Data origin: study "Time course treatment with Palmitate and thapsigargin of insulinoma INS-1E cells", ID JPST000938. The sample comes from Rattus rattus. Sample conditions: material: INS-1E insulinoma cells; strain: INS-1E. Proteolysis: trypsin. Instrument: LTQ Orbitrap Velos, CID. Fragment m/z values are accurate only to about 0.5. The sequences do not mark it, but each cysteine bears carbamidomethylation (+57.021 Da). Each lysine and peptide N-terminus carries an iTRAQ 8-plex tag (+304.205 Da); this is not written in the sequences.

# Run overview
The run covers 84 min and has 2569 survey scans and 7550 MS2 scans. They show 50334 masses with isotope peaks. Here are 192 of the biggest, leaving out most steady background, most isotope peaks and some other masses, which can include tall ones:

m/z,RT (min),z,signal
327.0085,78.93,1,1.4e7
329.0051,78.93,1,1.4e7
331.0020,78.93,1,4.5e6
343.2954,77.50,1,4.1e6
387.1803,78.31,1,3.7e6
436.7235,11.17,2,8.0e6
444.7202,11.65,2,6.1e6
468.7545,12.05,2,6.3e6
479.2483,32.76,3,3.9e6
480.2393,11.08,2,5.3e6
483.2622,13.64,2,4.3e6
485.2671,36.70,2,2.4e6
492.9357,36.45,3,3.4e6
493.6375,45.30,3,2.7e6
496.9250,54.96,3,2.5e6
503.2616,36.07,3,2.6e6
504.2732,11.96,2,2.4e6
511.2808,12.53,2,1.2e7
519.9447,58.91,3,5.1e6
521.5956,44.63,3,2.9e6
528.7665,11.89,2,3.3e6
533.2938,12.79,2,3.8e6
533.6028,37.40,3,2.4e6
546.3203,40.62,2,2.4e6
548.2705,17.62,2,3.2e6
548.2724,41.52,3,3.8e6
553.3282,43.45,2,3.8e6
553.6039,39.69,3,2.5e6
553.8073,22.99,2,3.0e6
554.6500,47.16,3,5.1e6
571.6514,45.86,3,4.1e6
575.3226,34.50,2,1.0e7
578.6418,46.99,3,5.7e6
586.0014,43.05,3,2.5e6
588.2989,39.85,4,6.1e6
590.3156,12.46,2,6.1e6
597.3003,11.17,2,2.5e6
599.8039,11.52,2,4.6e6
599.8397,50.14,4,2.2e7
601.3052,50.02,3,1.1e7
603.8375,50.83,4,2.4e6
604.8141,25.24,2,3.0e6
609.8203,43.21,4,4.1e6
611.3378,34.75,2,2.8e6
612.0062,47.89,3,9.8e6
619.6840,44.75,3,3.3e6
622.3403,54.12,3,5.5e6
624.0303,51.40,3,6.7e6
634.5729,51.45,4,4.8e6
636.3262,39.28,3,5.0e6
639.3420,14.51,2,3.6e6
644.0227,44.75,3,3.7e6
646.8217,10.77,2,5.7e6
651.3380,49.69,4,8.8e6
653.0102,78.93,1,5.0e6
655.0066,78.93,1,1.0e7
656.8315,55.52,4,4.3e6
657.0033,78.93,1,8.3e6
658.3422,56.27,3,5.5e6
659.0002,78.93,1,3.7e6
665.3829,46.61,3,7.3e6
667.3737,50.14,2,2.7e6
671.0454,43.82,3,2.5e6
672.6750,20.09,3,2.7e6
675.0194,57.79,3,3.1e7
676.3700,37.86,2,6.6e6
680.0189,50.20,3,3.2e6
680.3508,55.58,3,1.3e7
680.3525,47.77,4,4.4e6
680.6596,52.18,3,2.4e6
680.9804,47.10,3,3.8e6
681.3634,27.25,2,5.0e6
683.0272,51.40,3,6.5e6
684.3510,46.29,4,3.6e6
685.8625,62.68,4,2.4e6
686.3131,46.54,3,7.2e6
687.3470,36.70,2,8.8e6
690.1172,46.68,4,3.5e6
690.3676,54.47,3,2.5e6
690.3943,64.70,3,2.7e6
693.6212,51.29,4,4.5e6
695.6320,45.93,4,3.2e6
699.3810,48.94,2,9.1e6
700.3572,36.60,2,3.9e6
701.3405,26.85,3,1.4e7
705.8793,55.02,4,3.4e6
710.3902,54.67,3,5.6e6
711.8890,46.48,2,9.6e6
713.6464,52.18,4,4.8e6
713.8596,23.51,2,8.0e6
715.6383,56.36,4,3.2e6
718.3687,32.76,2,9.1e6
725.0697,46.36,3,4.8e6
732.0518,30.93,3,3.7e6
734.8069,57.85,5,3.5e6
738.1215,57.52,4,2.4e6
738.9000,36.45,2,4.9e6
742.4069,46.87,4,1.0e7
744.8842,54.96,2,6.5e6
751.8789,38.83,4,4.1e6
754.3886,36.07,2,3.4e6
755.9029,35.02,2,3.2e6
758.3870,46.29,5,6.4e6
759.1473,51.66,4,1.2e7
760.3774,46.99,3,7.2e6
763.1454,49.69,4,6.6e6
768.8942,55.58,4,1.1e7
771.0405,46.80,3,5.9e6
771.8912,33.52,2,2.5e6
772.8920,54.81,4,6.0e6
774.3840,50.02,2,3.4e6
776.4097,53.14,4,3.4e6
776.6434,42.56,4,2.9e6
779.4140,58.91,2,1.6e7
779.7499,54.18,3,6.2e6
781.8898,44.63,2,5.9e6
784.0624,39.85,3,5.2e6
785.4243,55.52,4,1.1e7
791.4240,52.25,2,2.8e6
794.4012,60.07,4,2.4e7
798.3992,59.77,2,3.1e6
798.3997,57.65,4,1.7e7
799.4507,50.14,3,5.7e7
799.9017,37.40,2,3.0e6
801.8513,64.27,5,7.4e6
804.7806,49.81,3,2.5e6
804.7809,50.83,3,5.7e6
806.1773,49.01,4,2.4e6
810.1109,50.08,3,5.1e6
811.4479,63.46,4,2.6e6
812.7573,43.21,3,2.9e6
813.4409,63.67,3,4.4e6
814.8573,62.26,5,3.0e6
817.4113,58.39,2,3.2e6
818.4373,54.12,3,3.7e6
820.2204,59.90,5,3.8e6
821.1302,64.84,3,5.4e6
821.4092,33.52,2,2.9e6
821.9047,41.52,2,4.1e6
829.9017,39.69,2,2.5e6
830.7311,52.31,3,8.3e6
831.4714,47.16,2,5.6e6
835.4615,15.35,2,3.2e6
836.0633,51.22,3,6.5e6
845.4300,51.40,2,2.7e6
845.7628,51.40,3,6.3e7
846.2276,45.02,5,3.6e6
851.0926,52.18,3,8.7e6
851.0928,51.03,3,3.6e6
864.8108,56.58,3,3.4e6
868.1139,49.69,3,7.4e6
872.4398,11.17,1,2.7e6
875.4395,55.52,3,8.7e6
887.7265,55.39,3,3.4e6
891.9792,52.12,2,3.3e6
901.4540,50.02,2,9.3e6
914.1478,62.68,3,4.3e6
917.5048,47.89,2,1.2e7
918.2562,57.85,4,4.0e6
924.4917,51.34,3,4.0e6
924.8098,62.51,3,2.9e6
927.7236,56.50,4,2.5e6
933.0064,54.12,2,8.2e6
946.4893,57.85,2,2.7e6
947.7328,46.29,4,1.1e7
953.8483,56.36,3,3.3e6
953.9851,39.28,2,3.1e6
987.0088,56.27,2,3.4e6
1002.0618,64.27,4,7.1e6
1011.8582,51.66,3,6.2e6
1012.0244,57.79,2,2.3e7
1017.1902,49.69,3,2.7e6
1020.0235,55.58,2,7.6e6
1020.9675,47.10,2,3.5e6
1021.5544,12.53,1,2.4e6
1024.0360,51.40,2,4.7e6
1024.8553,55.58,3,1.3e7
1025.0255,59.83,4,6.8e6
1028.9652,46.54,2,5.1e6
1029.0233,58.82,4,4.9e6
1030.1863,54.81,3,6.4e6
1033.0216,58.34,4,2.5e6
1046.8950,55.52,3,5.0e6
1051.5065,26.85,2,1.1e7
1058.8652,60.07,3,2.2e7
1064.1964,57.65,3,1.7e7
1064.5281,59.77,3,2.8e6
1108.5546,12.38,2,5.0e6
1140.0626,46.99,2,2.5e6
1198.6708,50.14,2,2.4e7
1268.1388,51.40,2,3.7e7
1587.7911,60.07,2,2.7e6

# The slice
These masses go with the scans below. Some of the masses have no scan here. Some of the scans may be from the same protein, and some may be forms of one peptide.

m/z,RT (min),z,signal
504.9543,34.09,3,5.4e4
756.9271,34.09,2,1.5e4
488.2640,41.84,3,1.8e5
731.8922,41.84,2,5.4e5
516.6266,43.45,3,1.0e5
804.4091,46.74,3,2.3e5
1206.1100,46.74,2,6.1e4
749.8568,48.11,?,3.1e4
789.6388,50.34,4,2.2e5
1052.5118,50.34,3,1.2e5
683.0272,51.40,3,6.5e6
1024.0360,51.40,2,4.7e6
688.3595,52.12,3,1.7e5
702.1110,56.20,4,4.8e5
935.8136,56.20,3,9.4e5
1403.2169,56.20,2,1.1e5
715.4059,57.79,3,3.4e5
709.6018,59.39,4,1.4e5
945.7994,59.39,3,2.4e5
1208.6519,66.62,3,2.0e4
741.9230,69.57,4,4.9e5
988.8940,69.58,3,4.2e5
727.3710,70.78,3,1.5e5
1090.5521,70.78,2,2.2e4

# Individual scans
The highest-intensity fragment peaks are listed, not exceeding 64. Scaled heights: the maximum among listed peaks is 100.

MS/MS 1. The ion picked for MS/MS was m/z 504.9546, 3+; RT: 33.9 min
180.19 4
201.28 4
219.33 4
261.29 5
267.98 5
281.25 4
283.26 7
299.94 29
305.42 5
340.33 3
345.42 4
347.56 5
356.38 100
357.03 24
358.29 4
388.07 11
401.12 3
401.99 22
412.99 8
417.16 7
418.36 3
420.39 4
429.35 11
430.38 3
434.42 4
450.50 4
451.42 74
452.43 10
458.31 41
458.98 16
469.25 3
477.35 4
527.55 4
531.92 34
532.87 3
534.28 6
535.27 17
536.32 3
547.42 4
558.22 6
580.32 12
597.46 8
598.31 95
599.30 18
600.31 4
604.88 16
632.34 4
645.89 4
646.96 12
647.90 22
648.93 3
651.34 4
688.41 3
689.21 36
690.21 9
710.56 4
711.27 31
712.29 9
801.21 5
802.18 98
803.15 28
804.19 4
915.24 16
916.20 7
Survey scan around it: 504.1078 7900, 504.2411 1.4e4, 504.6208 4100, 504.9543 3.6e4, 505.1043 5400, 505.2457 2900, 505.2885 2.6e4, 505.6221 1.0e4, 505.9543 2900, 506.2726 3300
Best candidate: DDPGIIM(+15.99)K (confidence 99%)
Fragment assignments:
y3++: 356.38
b5++: 401.99
y4++: 412.99
y1: 451.42
y1 iso1: 452.43
b6++: 458.31
b7++: 531.92
b2: 535.27
b2 iso1: 536.32
y7++: 547.42
y2-H2O: 580.32
y2: 598.31
y2 iso1: 599.30
b3: 632.34
b4: 689.21
b4 iso1: 690.21
y3: 711.27
y3 iso1: 712.29
b5: 802.18
b5 iso1: 803.15
b6: 915.24
b6 iso1: 916.20

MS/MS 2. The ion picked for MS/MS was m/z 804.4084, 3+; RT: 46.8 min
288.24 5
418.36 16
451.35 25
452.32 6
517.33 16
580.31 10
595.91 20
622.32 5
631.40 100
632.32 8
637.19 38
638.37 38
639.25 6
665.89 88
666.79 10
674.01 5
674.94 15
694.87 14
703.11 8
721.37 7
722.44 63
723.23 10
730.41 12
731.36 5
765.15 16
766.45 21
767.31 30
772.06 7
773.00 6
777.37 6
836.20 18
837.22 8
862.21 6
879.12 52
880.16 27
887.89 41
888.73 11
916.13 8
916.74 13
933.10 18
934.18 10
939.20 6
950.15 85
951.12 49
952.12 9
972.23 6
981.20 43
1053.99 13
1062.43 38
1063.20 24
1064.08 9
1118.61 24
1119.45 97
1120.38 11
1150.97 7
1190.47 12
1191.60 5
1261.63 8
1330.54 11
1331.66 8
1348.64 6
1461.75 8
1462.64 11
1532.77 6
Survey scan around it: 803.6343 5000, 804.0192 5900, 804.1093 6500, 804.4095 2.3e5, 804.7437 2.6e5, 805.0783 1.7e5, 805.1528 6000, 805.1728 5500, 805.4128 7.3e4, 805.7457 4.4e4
Best candidate: LVGM(+15.99)DPEQASIANQGEYIR (confidence 99%)
Fragment assignments:
b2: 517.33
y4: 580.31
b9-H2O++: 622.32
b9++: 631.40
y5: 637.19
b10-H2O++: 665.89
b10++ or y12++: 674.94
b4-H2O: 703.11
b4: 721.37
b11-H2O++: 722.44
y6: 765.15
b12++: 767.31
b5: 836.20
b5 iso1: 837.22
y7-NH3: 862.21
y7: 879.12
y7 iso1: 880.16
b14++: 887.89
b15++: 916.74
b6 or y8-NH3: 933.10
y8: 950.15
y8 iso1: 951.12
b16++: 981.20
b17++ or b7: 1062.43
b18++: 1119.45
b8: 1190.47
b8 iso1: 1191.60
b9: 1261.63
b10-H2O: 1330.54
b10-H2O iso1: 1331.66
b10: 1348.64
b12: 1532.77

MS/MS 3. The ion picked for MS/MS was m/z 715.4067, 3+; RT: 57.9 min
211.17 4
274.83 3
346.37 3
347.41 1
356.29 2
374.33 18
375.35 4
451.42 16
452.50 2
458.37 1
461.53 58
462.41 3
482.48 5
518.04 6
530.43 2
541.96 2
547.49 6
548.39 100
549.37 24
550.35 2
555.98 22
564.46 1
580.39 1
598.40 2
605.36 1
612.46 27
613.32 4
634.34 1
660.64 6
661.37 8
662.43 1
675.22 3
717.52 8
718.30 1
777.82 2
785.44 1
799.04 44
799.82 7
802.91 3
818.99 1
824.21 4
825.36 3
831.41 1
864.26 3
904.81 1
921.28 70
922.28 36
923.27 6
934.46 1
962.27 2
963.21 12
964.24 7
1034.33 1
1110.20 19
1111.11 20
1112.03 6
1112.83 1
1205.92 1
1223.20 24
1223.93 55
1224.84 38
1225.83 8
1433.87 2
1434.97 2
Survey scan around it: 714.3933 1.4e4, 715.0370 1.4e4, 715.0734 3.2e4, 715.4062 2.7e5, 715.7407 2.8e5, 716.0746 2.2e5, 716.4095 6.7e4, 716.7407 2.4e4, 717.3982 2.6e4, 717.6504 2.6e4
Best candidate: SIEDDVFIPLYPK (confidence 99%)
Fragment assignments:
y3++: 356.29
y5++: 461.53
y6++: 518.04
y2: 548.39
y2 iso1: 549.37
b7++: 555.98
b8++: 612.46
b9++: 660.64
b10++: 717.52
b11++: 799.04
y4: 824.21
b5: 864.26
y5: 921.28
y5 iso1: 922.28
b6: 963.21
b6 iso1: 964.24
b7: 1110.20
b8: 1223.20

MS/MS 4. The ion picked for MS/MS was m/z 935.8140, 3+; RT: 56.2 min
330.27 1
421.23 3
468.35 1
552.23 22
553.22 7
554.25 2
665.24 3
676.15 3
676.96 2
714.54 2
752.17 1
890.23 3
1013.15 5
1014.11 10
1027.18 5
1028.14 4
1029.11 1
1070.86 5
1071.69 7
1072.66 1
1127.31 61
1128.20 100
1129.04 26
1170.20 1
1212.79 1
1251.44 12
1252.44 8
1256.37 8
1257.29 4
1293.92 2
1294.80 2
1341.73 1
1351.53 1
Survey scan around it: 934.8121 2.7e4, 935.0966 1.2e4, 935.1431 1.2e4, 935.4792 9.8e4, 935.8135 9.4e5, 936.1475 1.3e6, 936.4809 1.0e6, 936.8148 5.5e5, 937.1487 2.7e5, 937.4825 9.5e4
Best candidate: YGPM(+15.99)EEPQVIEKDLPCYL (confidence 99%)
Fragment assignments:
y4: 552.23
y4 iso1: 553.22
y5: 665.24
b9++: 676.15
y12++: 890.23
b6: 1027.18
b6 iso1: 1028.14
b13++: 1070.86
b14++: 1127.31
b16++: 1256.37
b9: 1351.53

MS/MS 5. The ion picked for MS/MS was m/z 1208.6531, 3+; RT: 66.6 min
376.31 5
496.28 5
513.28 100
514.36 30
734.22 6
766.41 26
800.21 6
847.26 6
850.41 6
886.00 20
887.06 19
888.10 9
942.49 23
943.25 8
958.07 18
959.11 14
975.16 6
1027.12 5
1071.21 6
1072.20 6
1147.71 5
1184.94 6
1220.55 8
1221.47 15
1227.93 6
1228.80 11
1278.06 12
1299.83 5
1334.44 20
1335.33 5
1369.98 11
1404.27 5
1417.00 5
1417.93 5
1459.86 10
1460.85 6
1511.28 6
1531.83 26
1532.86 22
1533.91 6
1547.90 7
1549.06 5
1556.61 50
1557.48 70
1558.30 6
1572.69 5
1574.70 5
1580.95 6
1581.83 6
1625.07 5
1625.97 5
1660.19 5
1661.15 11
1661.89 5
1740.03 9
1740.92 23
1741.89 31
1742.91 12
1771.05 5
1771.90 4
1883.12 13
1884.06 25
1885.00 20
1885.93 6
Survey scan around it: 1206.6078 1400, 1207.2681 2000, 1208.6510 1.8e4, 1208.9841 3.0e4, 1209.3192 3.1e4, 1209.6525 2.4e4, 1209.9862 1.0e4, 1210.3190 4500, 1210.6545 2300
Best candidate: ATEQLQTALRDPAALPALCDLLASATDPQIR (confidence 99%)
Fragment assignments:
b1: 376.31
y4-NH3: 496.28
y4: 513.28
y4 iso1: 514.36
b11++: 766.41
b14++: 886.00
b15++: 942.49
b8: 1147.71
b20++: 1220.55
y13: 1459.86
y13 iso1: 1460.85
b11: 1531.83
b11 iso1: 1532.86
b27++: 1556.61
y14: 1572.69
y30++: 1625.07
y16: 1740.92
b14: 1771.05
b14 iso1: 1771.90
b15: 1884.06
b15 iso1: 1885.00

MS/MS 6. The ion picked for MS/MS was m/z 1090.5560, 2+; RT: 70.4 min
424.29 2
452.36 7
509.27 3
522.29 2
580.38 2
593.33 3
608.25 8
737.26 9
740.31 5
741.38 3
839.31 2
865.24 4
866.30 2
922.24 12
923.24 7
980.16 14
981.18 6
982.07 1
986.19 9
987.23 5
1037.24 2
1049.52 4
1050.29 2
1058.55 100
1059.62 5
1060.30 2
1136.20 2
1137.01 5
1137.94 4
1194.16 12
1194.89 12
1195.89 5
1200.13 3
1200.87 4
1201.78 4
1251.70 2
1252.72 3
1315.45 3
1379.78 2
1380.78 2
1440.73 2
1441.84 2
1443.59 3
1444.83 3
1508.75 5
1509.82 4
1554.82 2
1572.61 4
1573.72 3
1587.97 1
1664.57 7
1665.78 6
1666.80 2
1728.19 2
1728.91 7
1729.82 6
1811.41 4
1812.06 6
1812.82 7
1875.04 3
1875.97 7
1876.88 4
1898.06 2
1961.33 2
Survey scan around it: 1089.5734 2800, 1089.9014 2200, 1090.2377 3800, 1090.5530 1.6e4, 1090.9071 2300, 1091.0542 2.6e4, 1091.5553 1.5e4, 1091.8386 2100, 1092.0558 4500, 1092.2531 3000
Best candidate: FGVEQDVDM(+15.99)VFASFIR (confidence 99%)
Fragment assignments:
a1: 424.29
b1: 452.36
b2: 509.27
y4: 522.29
a3: 580.38
y5: 593.33
b3: 608.25
b4: 737.26
y6: 740.31
y6 iso1: 741.38
y7: 839.31
b5: 865.24
b5 iso1: 866.30
b6: 980.16
b6 iso1: 981.18
y8: 986.19
y8 iso1: 987.23
b8: 1194.16
y11: 1315.45
b10: 1440.73
b10 iso1: 1441.84
y12: 1443.59
y13: 1572.61
y13 iso1: 1573.72

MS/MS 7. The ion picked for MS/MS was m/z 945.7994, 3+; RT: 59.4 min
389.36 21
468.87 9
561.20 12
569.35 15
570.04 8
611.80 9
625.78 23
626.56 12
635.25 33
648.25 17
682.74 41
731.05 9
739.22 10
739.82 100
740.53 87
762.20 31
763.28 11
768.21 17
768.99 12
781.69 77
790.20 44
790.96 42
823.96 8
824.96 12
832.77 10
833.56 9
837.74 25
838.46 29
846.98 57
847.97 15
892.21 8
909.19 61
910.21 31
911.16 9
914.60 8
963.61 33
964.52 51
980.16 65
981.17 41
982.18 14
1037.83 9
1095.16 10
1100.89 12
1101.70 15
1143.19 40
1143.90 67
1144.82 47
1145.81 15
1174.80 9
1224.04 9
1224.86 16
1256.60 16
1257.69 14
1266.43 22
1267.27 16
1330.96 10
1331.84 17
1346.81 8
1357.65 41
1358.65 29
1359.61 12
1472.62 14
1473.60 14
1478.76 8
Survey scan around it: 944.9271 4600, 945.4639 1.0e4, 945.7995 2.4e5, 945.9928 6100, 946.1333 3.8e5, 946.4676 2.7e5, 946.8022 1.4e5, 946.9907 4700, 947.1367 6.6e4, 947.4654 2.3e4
Best candidate: NTDRQW(+31.99)LIDTLYAFNSGDVDR (confidence 85%)
Fragment assignments:
y5: 561.20
b6++: 569.35
b7++: 625.78
b3: 635.25
y6: 648.25
b8++: 682.74
b9++: 739.82
y7: 762.20
y7 iso1: 763.28
b10++: 790.20
b11++: 846.98
y8-NH3: 892.21
y8: 909.19
y8 iso1: 910.21
y9: 980.16
y9 iso1: 981.17
b14++: 1037.83
y18++: 1100.89
y10: 1143.19
b18++: 1224.04
y11: 1256.60
y11 iso1: 1257.69
b20++: 1330.96
y12: 1357.65
y12 iso1: 1358.65
y13: 1472.62
y13 iso1: 1473.60
b9: 1478.76

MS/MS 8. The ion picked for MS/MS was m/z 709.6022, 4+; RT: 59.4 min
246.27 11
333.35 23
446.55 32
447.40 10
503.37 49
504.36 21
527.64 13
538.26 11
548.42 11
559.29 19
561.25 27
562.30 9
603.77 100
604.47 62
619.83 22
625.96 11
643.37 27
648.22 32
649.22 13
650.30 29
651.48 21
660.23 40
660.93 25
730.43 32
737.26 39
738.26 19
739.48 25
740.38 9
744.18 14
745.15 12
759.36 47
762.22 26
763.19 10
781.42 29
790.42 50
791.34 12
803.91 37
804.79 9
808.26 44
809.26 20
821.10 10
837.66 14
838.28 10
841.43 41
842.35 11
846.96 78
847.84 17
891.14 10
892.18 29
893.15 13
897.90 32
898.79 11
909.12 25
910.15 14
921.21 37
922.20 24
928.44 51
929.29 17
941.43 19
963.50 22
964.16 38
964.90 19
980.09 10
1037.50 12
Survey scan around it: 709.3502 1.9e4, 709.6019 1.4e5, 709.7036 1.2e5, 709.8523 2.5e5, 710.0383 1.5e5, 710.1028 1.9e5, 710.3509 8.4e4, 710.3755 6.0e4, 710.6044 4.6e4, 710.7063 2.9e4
Same neutral mass as scan 7, at another charge and at about the same time. Shared peaks include that scan's b7++, b10++, b11++, b14++, y5, y6 and y7.
Best candidate: NTDRQW(+31.99)LIDTLYAFNSGDVDR (confidence 70%)
Fragment assignments:
y5: 561.25
y5 iso1: 562.30
b7++: 625.96
y6: 648.22
y6 iso1: 649.22
y13++: 737.26
y7-H2O: 744.18
y7: 762.22
y7 iso1: 763.19
b10++: 790.42
b11++: 846.96
b12++: 928.44
b13++: 964.16
b14++: 1037.50

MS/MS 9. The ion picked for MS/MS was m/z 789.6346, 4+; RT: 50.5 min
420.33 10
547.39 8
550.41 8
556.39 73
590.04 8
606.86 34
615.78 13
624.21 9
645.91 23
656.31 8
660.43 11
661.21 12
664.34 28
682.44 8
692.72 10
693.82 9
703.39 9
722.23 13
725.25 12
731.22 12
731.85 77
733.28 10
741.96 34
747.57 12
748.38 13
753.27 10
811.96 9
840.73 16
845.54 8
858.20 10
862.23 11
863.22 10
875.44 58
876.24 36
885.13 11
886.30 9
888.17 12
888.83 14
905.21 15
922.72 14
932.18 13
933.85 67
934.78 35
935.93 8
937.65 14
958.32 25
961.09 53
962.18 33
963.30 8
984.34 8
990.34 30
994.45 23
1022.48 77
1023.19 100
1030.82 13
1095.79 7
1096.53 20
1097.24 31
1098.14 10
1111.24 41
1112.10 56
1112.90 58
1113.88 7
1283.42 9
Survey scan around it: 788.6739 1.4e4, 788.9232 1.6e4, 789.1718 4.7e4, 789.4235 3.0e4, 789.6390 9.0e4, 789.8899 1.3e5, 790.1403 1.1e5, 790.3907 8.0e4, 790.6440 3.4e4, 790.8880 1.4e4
Best candidate: ALPNGRDALDGPSM(+15.99)EAEPEYTFEGLR (confidence 90%)
Fragment assignments:
y9-H2O++: 547.39
b8++: 550.41
y9++: 556.39
b9++: 606.86
y11++: 656.31
b10++: 664.34
b4-H2O: 682.44
y6: 722.23
b17++: 1023.19

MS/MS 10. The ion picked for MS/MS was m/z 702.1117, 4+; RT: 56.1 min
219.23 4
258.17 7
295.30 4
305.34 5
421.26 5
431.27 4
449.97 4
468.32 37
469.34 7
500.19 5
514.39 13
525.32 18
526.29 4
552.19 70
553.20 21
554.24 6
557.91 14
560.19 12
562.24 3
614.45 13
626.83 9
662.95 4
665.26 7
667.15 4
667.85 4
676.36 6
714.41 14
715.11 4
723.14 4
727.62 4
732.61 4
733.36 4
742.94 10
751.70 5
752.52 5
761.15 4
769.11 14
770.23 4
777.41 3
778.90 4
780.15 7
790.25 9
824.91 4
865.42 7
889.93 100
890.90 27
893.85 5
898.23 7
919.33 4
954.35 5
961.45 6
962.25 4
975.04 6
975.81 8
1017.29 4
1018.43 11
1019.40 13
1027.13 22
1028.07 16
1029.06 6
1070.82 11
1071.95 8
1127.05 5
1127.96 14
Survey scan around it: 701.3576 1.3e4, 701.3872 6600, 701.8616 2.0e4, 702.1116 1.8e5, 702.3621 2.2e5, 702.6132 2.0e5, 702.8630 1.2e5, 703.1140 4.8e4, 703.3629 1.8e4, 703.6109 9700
Same neutral mass as scan 4, at another charge and at about the same time. Recurring here: scan 4's b9++, b13++, y4, y5 and y12++.
Best candidate: YGPM(+15.99)EEPQVIEKDLPCYL (confidence 99%)
Fragment assignments:
y2: 295.30
b1: 468.32
b1 iso1: 469.34
b6++: 514.39
b2: 525.32
b2 iso1: 526.29
y4: 552.19
y4 iso1: 553.20
b8++: 626.83
y5: 665.26
b9++: 676.36
y10++: 777.41
y12++: 889.93
b5: 898.23
y14++: 1019.40
b13++: 1070.82
b14++: 1127.96

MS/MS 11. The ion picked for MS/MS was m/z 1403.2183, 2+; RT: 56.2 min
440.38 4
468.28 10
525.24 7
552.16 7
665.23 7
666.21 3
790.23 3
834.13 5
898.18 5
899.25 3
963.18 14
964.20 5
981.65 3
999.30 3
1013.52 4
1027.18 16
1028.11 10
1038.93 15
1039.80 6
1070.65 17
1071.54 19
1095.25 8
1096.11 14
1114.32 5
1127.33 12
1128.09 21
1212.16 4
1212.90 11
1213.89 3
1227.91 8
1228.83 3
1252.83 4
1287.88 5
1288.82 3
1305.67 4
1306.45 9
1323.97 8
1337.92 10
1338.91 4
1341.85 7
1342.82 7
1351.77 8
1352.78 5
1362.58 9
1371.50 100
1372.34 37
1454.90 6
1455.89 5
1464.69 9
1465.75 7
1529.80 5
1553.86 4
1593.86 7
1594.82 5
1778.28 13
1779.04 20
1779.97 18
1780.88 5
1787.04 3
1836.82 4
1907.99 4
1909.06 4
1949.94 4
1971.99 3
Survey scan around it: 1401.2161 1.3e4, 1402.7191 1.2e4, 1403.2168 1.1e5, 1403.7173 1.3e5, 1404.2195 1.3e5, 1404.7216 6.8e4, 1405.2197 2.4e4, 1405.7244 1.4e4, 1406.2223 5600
The same neutral mass as scan 4, at another charge and at about the same time. Recurring here: scan 4's b9, y4 and y5.
Best candidate: YGPM(+15.99)EEPQVIEKDLPCYL (confidence 99%)
Fragment assignments:
a1: 440.38
b1: 468.28
b2: 525.24
y4: 552.16
y5: 665.23
y5 iso1: 666.21
b13++: 1071.54
b14++: 1128.09
y7: 1212.90
y7 iso1: 1213.89
b8: 1252.83
b17++: 1337.92
y8: 1341.85
y8 iso1: 1342.82
b9: 1351.77
b9 iso1: 1352.78
y9: 1454.90
y9 iso1: 1455.89
b10: 1464.69
b10 iso1: 1465.75
y10: 1553.86
b11: 1593.86
b11 iso1: 1594.82
y12: 1779.04
y12 iso1: 1779.97
y13: 1907.99
y13 iso1: 1909.06

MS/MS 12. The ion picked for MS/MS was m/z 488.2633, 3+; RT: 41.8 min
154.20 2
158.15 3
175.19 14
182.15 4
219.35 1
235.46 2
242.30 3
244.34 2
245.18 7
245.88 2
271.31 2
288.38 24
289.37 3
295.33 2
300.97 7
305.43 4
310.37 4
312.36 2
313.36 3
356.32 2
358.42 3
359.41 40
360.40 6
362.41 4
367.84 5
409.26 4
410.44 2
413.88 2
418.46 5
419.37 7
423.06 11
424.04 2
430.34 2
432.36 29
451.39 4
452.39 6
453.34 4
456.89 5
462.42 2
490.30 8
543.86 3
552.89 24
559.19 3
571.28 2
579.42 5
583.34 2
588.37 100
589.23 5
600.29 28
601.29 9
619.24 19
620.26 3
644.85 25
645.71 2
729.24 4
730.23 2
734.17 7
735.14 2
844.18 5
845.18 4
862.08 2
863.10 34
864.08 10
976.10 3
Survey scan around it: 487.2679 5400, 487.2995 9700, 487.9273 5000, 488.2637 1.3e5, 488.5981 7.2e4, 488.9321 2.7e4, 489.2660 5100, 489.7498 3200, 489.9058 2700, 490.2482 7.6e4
Best candidate: GGAEDELQALR (confidence 99%)
Fragment assignments:
y1: 175.19
y2: 288.38
y3: 359.41
y3 iso1: 360.40
b5++: 367.84
b2: 419.37
y7++ or b6-H2O++: 423.06
b6++: 432.36
b3: 490.30
b8++: 552.89
b9++: 588.37
y5: 600.29
b4: 619.24
b4 iso1: 620.26
b10++: 644.85
b6: 863.10
b6 iso1: 864.08

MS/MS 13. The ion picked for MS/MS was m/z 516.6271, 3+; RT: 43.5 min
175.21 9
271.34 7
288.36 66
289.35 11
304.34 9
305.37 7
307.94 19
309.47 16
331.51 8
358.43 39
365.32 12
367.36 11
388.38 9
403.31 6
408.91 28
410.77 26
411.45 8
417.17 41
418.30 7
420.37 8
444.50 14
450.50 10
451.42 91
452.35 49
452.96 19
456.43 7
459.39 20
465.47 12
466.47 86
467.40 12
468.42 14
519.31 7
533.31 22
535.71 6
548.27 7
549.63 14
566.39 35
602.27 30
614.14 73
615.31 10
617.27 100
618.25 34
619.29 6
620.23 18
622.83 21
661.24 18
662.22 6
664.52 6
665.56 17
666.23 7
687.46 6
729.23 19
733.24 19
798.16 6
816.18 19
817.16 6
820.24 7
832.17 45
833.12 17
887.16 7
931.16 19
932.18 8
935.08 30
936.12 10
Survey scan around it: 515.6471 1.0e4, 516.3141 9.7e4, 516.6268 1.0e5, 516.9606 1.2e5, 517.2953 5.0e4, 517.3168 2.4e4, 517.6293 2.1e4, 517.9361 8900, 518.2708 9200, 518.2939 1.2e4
Best candidate: no peptide assigned

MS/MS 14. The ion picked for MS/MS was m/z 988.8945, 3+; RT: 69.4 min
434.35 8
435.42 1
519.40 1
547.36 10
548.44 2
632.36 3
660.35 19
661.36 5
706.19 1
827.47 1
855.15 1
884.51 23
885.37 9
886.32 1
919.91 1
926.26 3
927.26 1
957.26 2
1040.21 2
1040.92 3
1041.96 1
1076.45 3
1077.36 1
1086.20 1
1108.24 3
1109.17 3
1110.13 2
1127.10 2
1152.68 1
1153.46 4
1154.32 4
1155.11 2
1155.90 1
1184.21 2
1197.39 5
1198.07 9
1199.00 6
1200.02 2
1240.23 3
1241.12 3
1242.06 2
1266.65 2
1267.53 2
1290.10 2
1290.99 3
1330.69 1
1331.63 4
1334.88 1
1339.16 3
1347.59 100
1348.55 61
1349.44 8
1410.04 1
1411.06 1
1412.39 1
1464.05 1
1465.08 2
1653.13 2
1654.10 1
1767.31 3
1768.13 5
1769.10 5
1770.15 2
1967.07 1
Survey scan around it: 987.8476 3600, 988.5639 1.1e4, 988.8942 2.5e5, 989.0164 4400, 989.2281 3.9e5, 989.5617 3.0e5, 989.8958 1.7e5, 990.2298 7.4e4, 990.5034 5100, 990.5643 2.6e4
Best candidate: ELIPAEEALRLLDAQLATGGIVDPR (confidence 99%)
Fragment assignments:
b1: 434.35
b1 iso1: 435.42
b2: 547.36
b2 iso1: 548.44
a3: 632.36
b3: 660.35
b3 iso1: 661.36
b13++: 884.51
b16++: 1040.92
b17++: 1076.45
y22++: 1153.46
b21++: 1240.23
y24++: 1266.65
b23++: 1347.59
b13: 1768.13
b13 iso1: 1769.10

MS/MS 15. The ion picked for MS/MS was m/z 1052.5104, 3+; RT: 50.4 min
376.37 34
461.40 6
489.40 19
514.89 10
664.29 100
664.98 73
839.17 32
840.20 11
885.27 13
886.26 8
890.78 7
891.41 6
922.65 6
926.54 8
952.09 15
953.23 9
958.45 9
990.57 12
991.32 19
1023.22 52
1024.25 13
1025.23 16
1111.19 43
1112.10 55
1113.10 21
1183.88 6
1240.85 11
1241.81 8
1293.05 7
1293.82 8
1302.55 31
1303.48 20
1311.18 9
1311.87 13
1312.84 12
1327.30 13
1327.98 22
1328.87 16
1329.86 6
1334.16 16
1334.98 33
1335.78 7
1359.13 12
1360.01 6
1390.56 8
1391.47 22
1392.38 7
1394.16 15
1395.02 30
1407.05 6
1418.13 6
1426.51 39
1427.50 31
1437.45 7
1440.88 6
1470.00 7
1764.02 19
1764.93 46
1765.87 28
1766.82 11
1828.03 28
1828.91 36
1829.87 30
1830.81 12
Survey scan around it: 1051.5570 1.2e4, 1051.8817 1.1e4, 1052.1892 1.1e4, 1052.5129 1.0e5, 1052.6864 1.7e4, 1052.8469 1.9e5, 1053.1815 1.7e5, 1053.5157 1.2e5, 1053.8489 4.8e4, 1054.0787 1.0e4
Best candidate: ALPNGRDALDGPSM(+15.99)EAEPEYTFEGLR (confidence 90%)
Fragment assignments:
b1: 376.37
a2: 461.40
b2: 489.40
b7++: 514.89
b10++: 664.29
b16++: 958.45
b17++: 1023.22
y10: 1240.85
y10 iso1: 1241.81
y11: 1311.87
y11 iso1: 1312.84
y24++: 1334.16
y25++: 1390.56
y12: 1440.88
y16: 1828.91
y16 iso1: 1829.87

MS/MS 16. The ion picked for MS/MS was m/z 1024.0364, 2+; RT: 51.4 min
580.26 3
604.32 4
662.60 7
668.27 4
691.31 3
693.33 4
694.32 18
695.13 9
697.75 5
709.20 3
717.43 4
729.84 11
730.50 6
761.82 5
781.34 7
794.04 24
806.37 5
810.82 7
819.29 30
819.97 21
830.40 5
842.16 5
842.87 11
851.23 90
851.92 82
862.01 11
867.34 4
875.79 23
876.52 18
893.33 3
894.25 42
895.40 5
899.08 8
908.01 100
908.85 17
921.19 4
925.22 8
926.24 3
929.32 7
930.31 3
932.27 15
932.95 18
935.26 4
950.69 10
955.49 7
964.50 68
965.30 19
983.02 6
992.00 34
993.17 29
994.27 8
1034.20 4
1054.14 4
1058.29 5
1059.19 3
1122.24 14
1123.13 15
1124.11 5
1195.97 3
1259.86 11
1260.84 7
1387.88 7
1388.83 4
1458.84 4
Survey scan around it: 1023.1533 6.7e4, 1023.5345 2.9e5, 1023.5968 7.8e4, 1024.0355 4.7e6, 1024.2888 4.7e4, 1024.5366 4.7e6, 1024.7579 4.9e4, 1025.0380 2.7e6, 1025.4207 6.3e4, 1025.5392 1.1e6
Best candidate: SM(+15.99)ELLVEHQAQDILT (confidence 99%)
Fragment assignments:
b3: 668.27
b9++: 694.32
b10++: 729.84
b4: 781.34
y14-H2O++: 819.29
b12++: 851.23
b5: 894.25
b5 iso1: 895.40
b13++: 908.01
y8: 925.22
y8 iso1: 926.24
b14++: 964.50
y9: 1054.14
b7: 1122.24

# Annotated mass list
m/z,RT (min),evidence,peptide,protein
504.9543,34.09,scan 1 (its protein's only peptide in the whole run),DDPGIIM(+15.99)K,Fgfr1op2 (rests on one peptide)
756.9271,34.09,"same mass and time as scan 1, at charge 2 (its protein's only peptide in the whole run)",DDPGIIM(+15.99)K,Fgfr1op2 (rests on one peptide)
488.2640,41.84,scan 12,GGAEDELQALR,Plec
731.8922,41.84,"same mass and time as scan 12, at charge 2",GGAEDELQALR,Plec
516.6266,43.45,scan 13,no label,-
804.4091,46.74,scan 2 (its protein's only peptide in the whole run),LVGM(+15.99)DPEQASIANQGEYIR,Zdhhc20 (rests on one peptide)
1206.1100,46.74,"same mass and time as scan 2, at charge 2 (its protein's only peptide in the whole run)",LVGM(+15.99)DPEQASIANQGEYIR,Zdhhc20 (rests on one peptide)
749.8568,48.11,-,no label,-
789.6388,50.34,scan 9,ALPNGRDALDGPSM(+15.99)EAEPEYTFEGLR,Plec
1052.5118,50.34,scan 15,ALPNGRDALDGPSM(+15.99)EAEPEYTFEGLR,Plec
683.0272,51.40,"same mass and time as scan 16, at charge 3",SM(+15.99)ELLVEHQAQDILT,Psmd13
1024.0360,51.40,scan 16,SM(+15.99)ELLVEHQAQDILT,Psmd13
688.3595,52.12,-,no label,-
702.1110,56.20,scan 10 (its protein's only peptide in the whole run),YGPM(+15.99)EEPQVIEKDLPCYL,Gpx4 (rests on one peptide)
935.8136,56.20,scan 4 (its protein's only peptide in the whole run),YGPM(+15.99)EEPQVIEKDLPCYL,Gpx4 (rests on one peptide)
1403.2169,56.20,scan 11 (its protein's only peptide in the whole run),YGPM(+15.99)EEPQVIEKDLPCYL,Gpx4 (rests on one peptide)
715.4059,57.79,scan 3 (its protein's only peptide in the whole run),SIEDDVFIPLYPK,Gcfc2 (rests on one peptide)
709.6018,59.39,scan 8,NTDRQW(+31.99)LIDTLYAFNSGDVDR (uncertain),"Psmd13, if the peptide is right"
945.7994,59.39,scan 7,NTDRQW(+31.99)LIDTLYAFNSGDVDR,Psmd13
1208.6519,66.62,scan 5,ATEQLQTALRDPAALPALCDLLASATDPQIR,Ipo4
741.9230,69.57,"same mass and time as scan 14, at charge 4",ELIPAEEALRLLDAQLATGGIVDPR,Plec
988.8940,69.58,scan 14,ELIPAEEALRLLDAQLATGGIVDPR,Plec
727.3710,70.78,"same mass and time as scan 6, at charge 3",FGVEQDVDM(+15.99)VFASFIR,Pkm
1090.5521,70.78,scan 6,FGVEQDVDM(+15.99)VFASFIR,Pkm

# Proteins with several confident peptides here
- Scans 7 and 16: 2 peptides of 26S proteasome non-ATPase regulatory subunit 13 (Psmd13, B0BN93, Rattus norvegicus). These scans cover residues 227-247 and 362-376 of its 376 residues. Scan 8 may belong here too.
- Scans 9, 12, 14 and 15: 3 peptides of Plectin (Plec, P30427, Rattus norvegicus). These scans cover residues 1609-1619, 2765-2790 and 3929-3953 of its 4687 residues.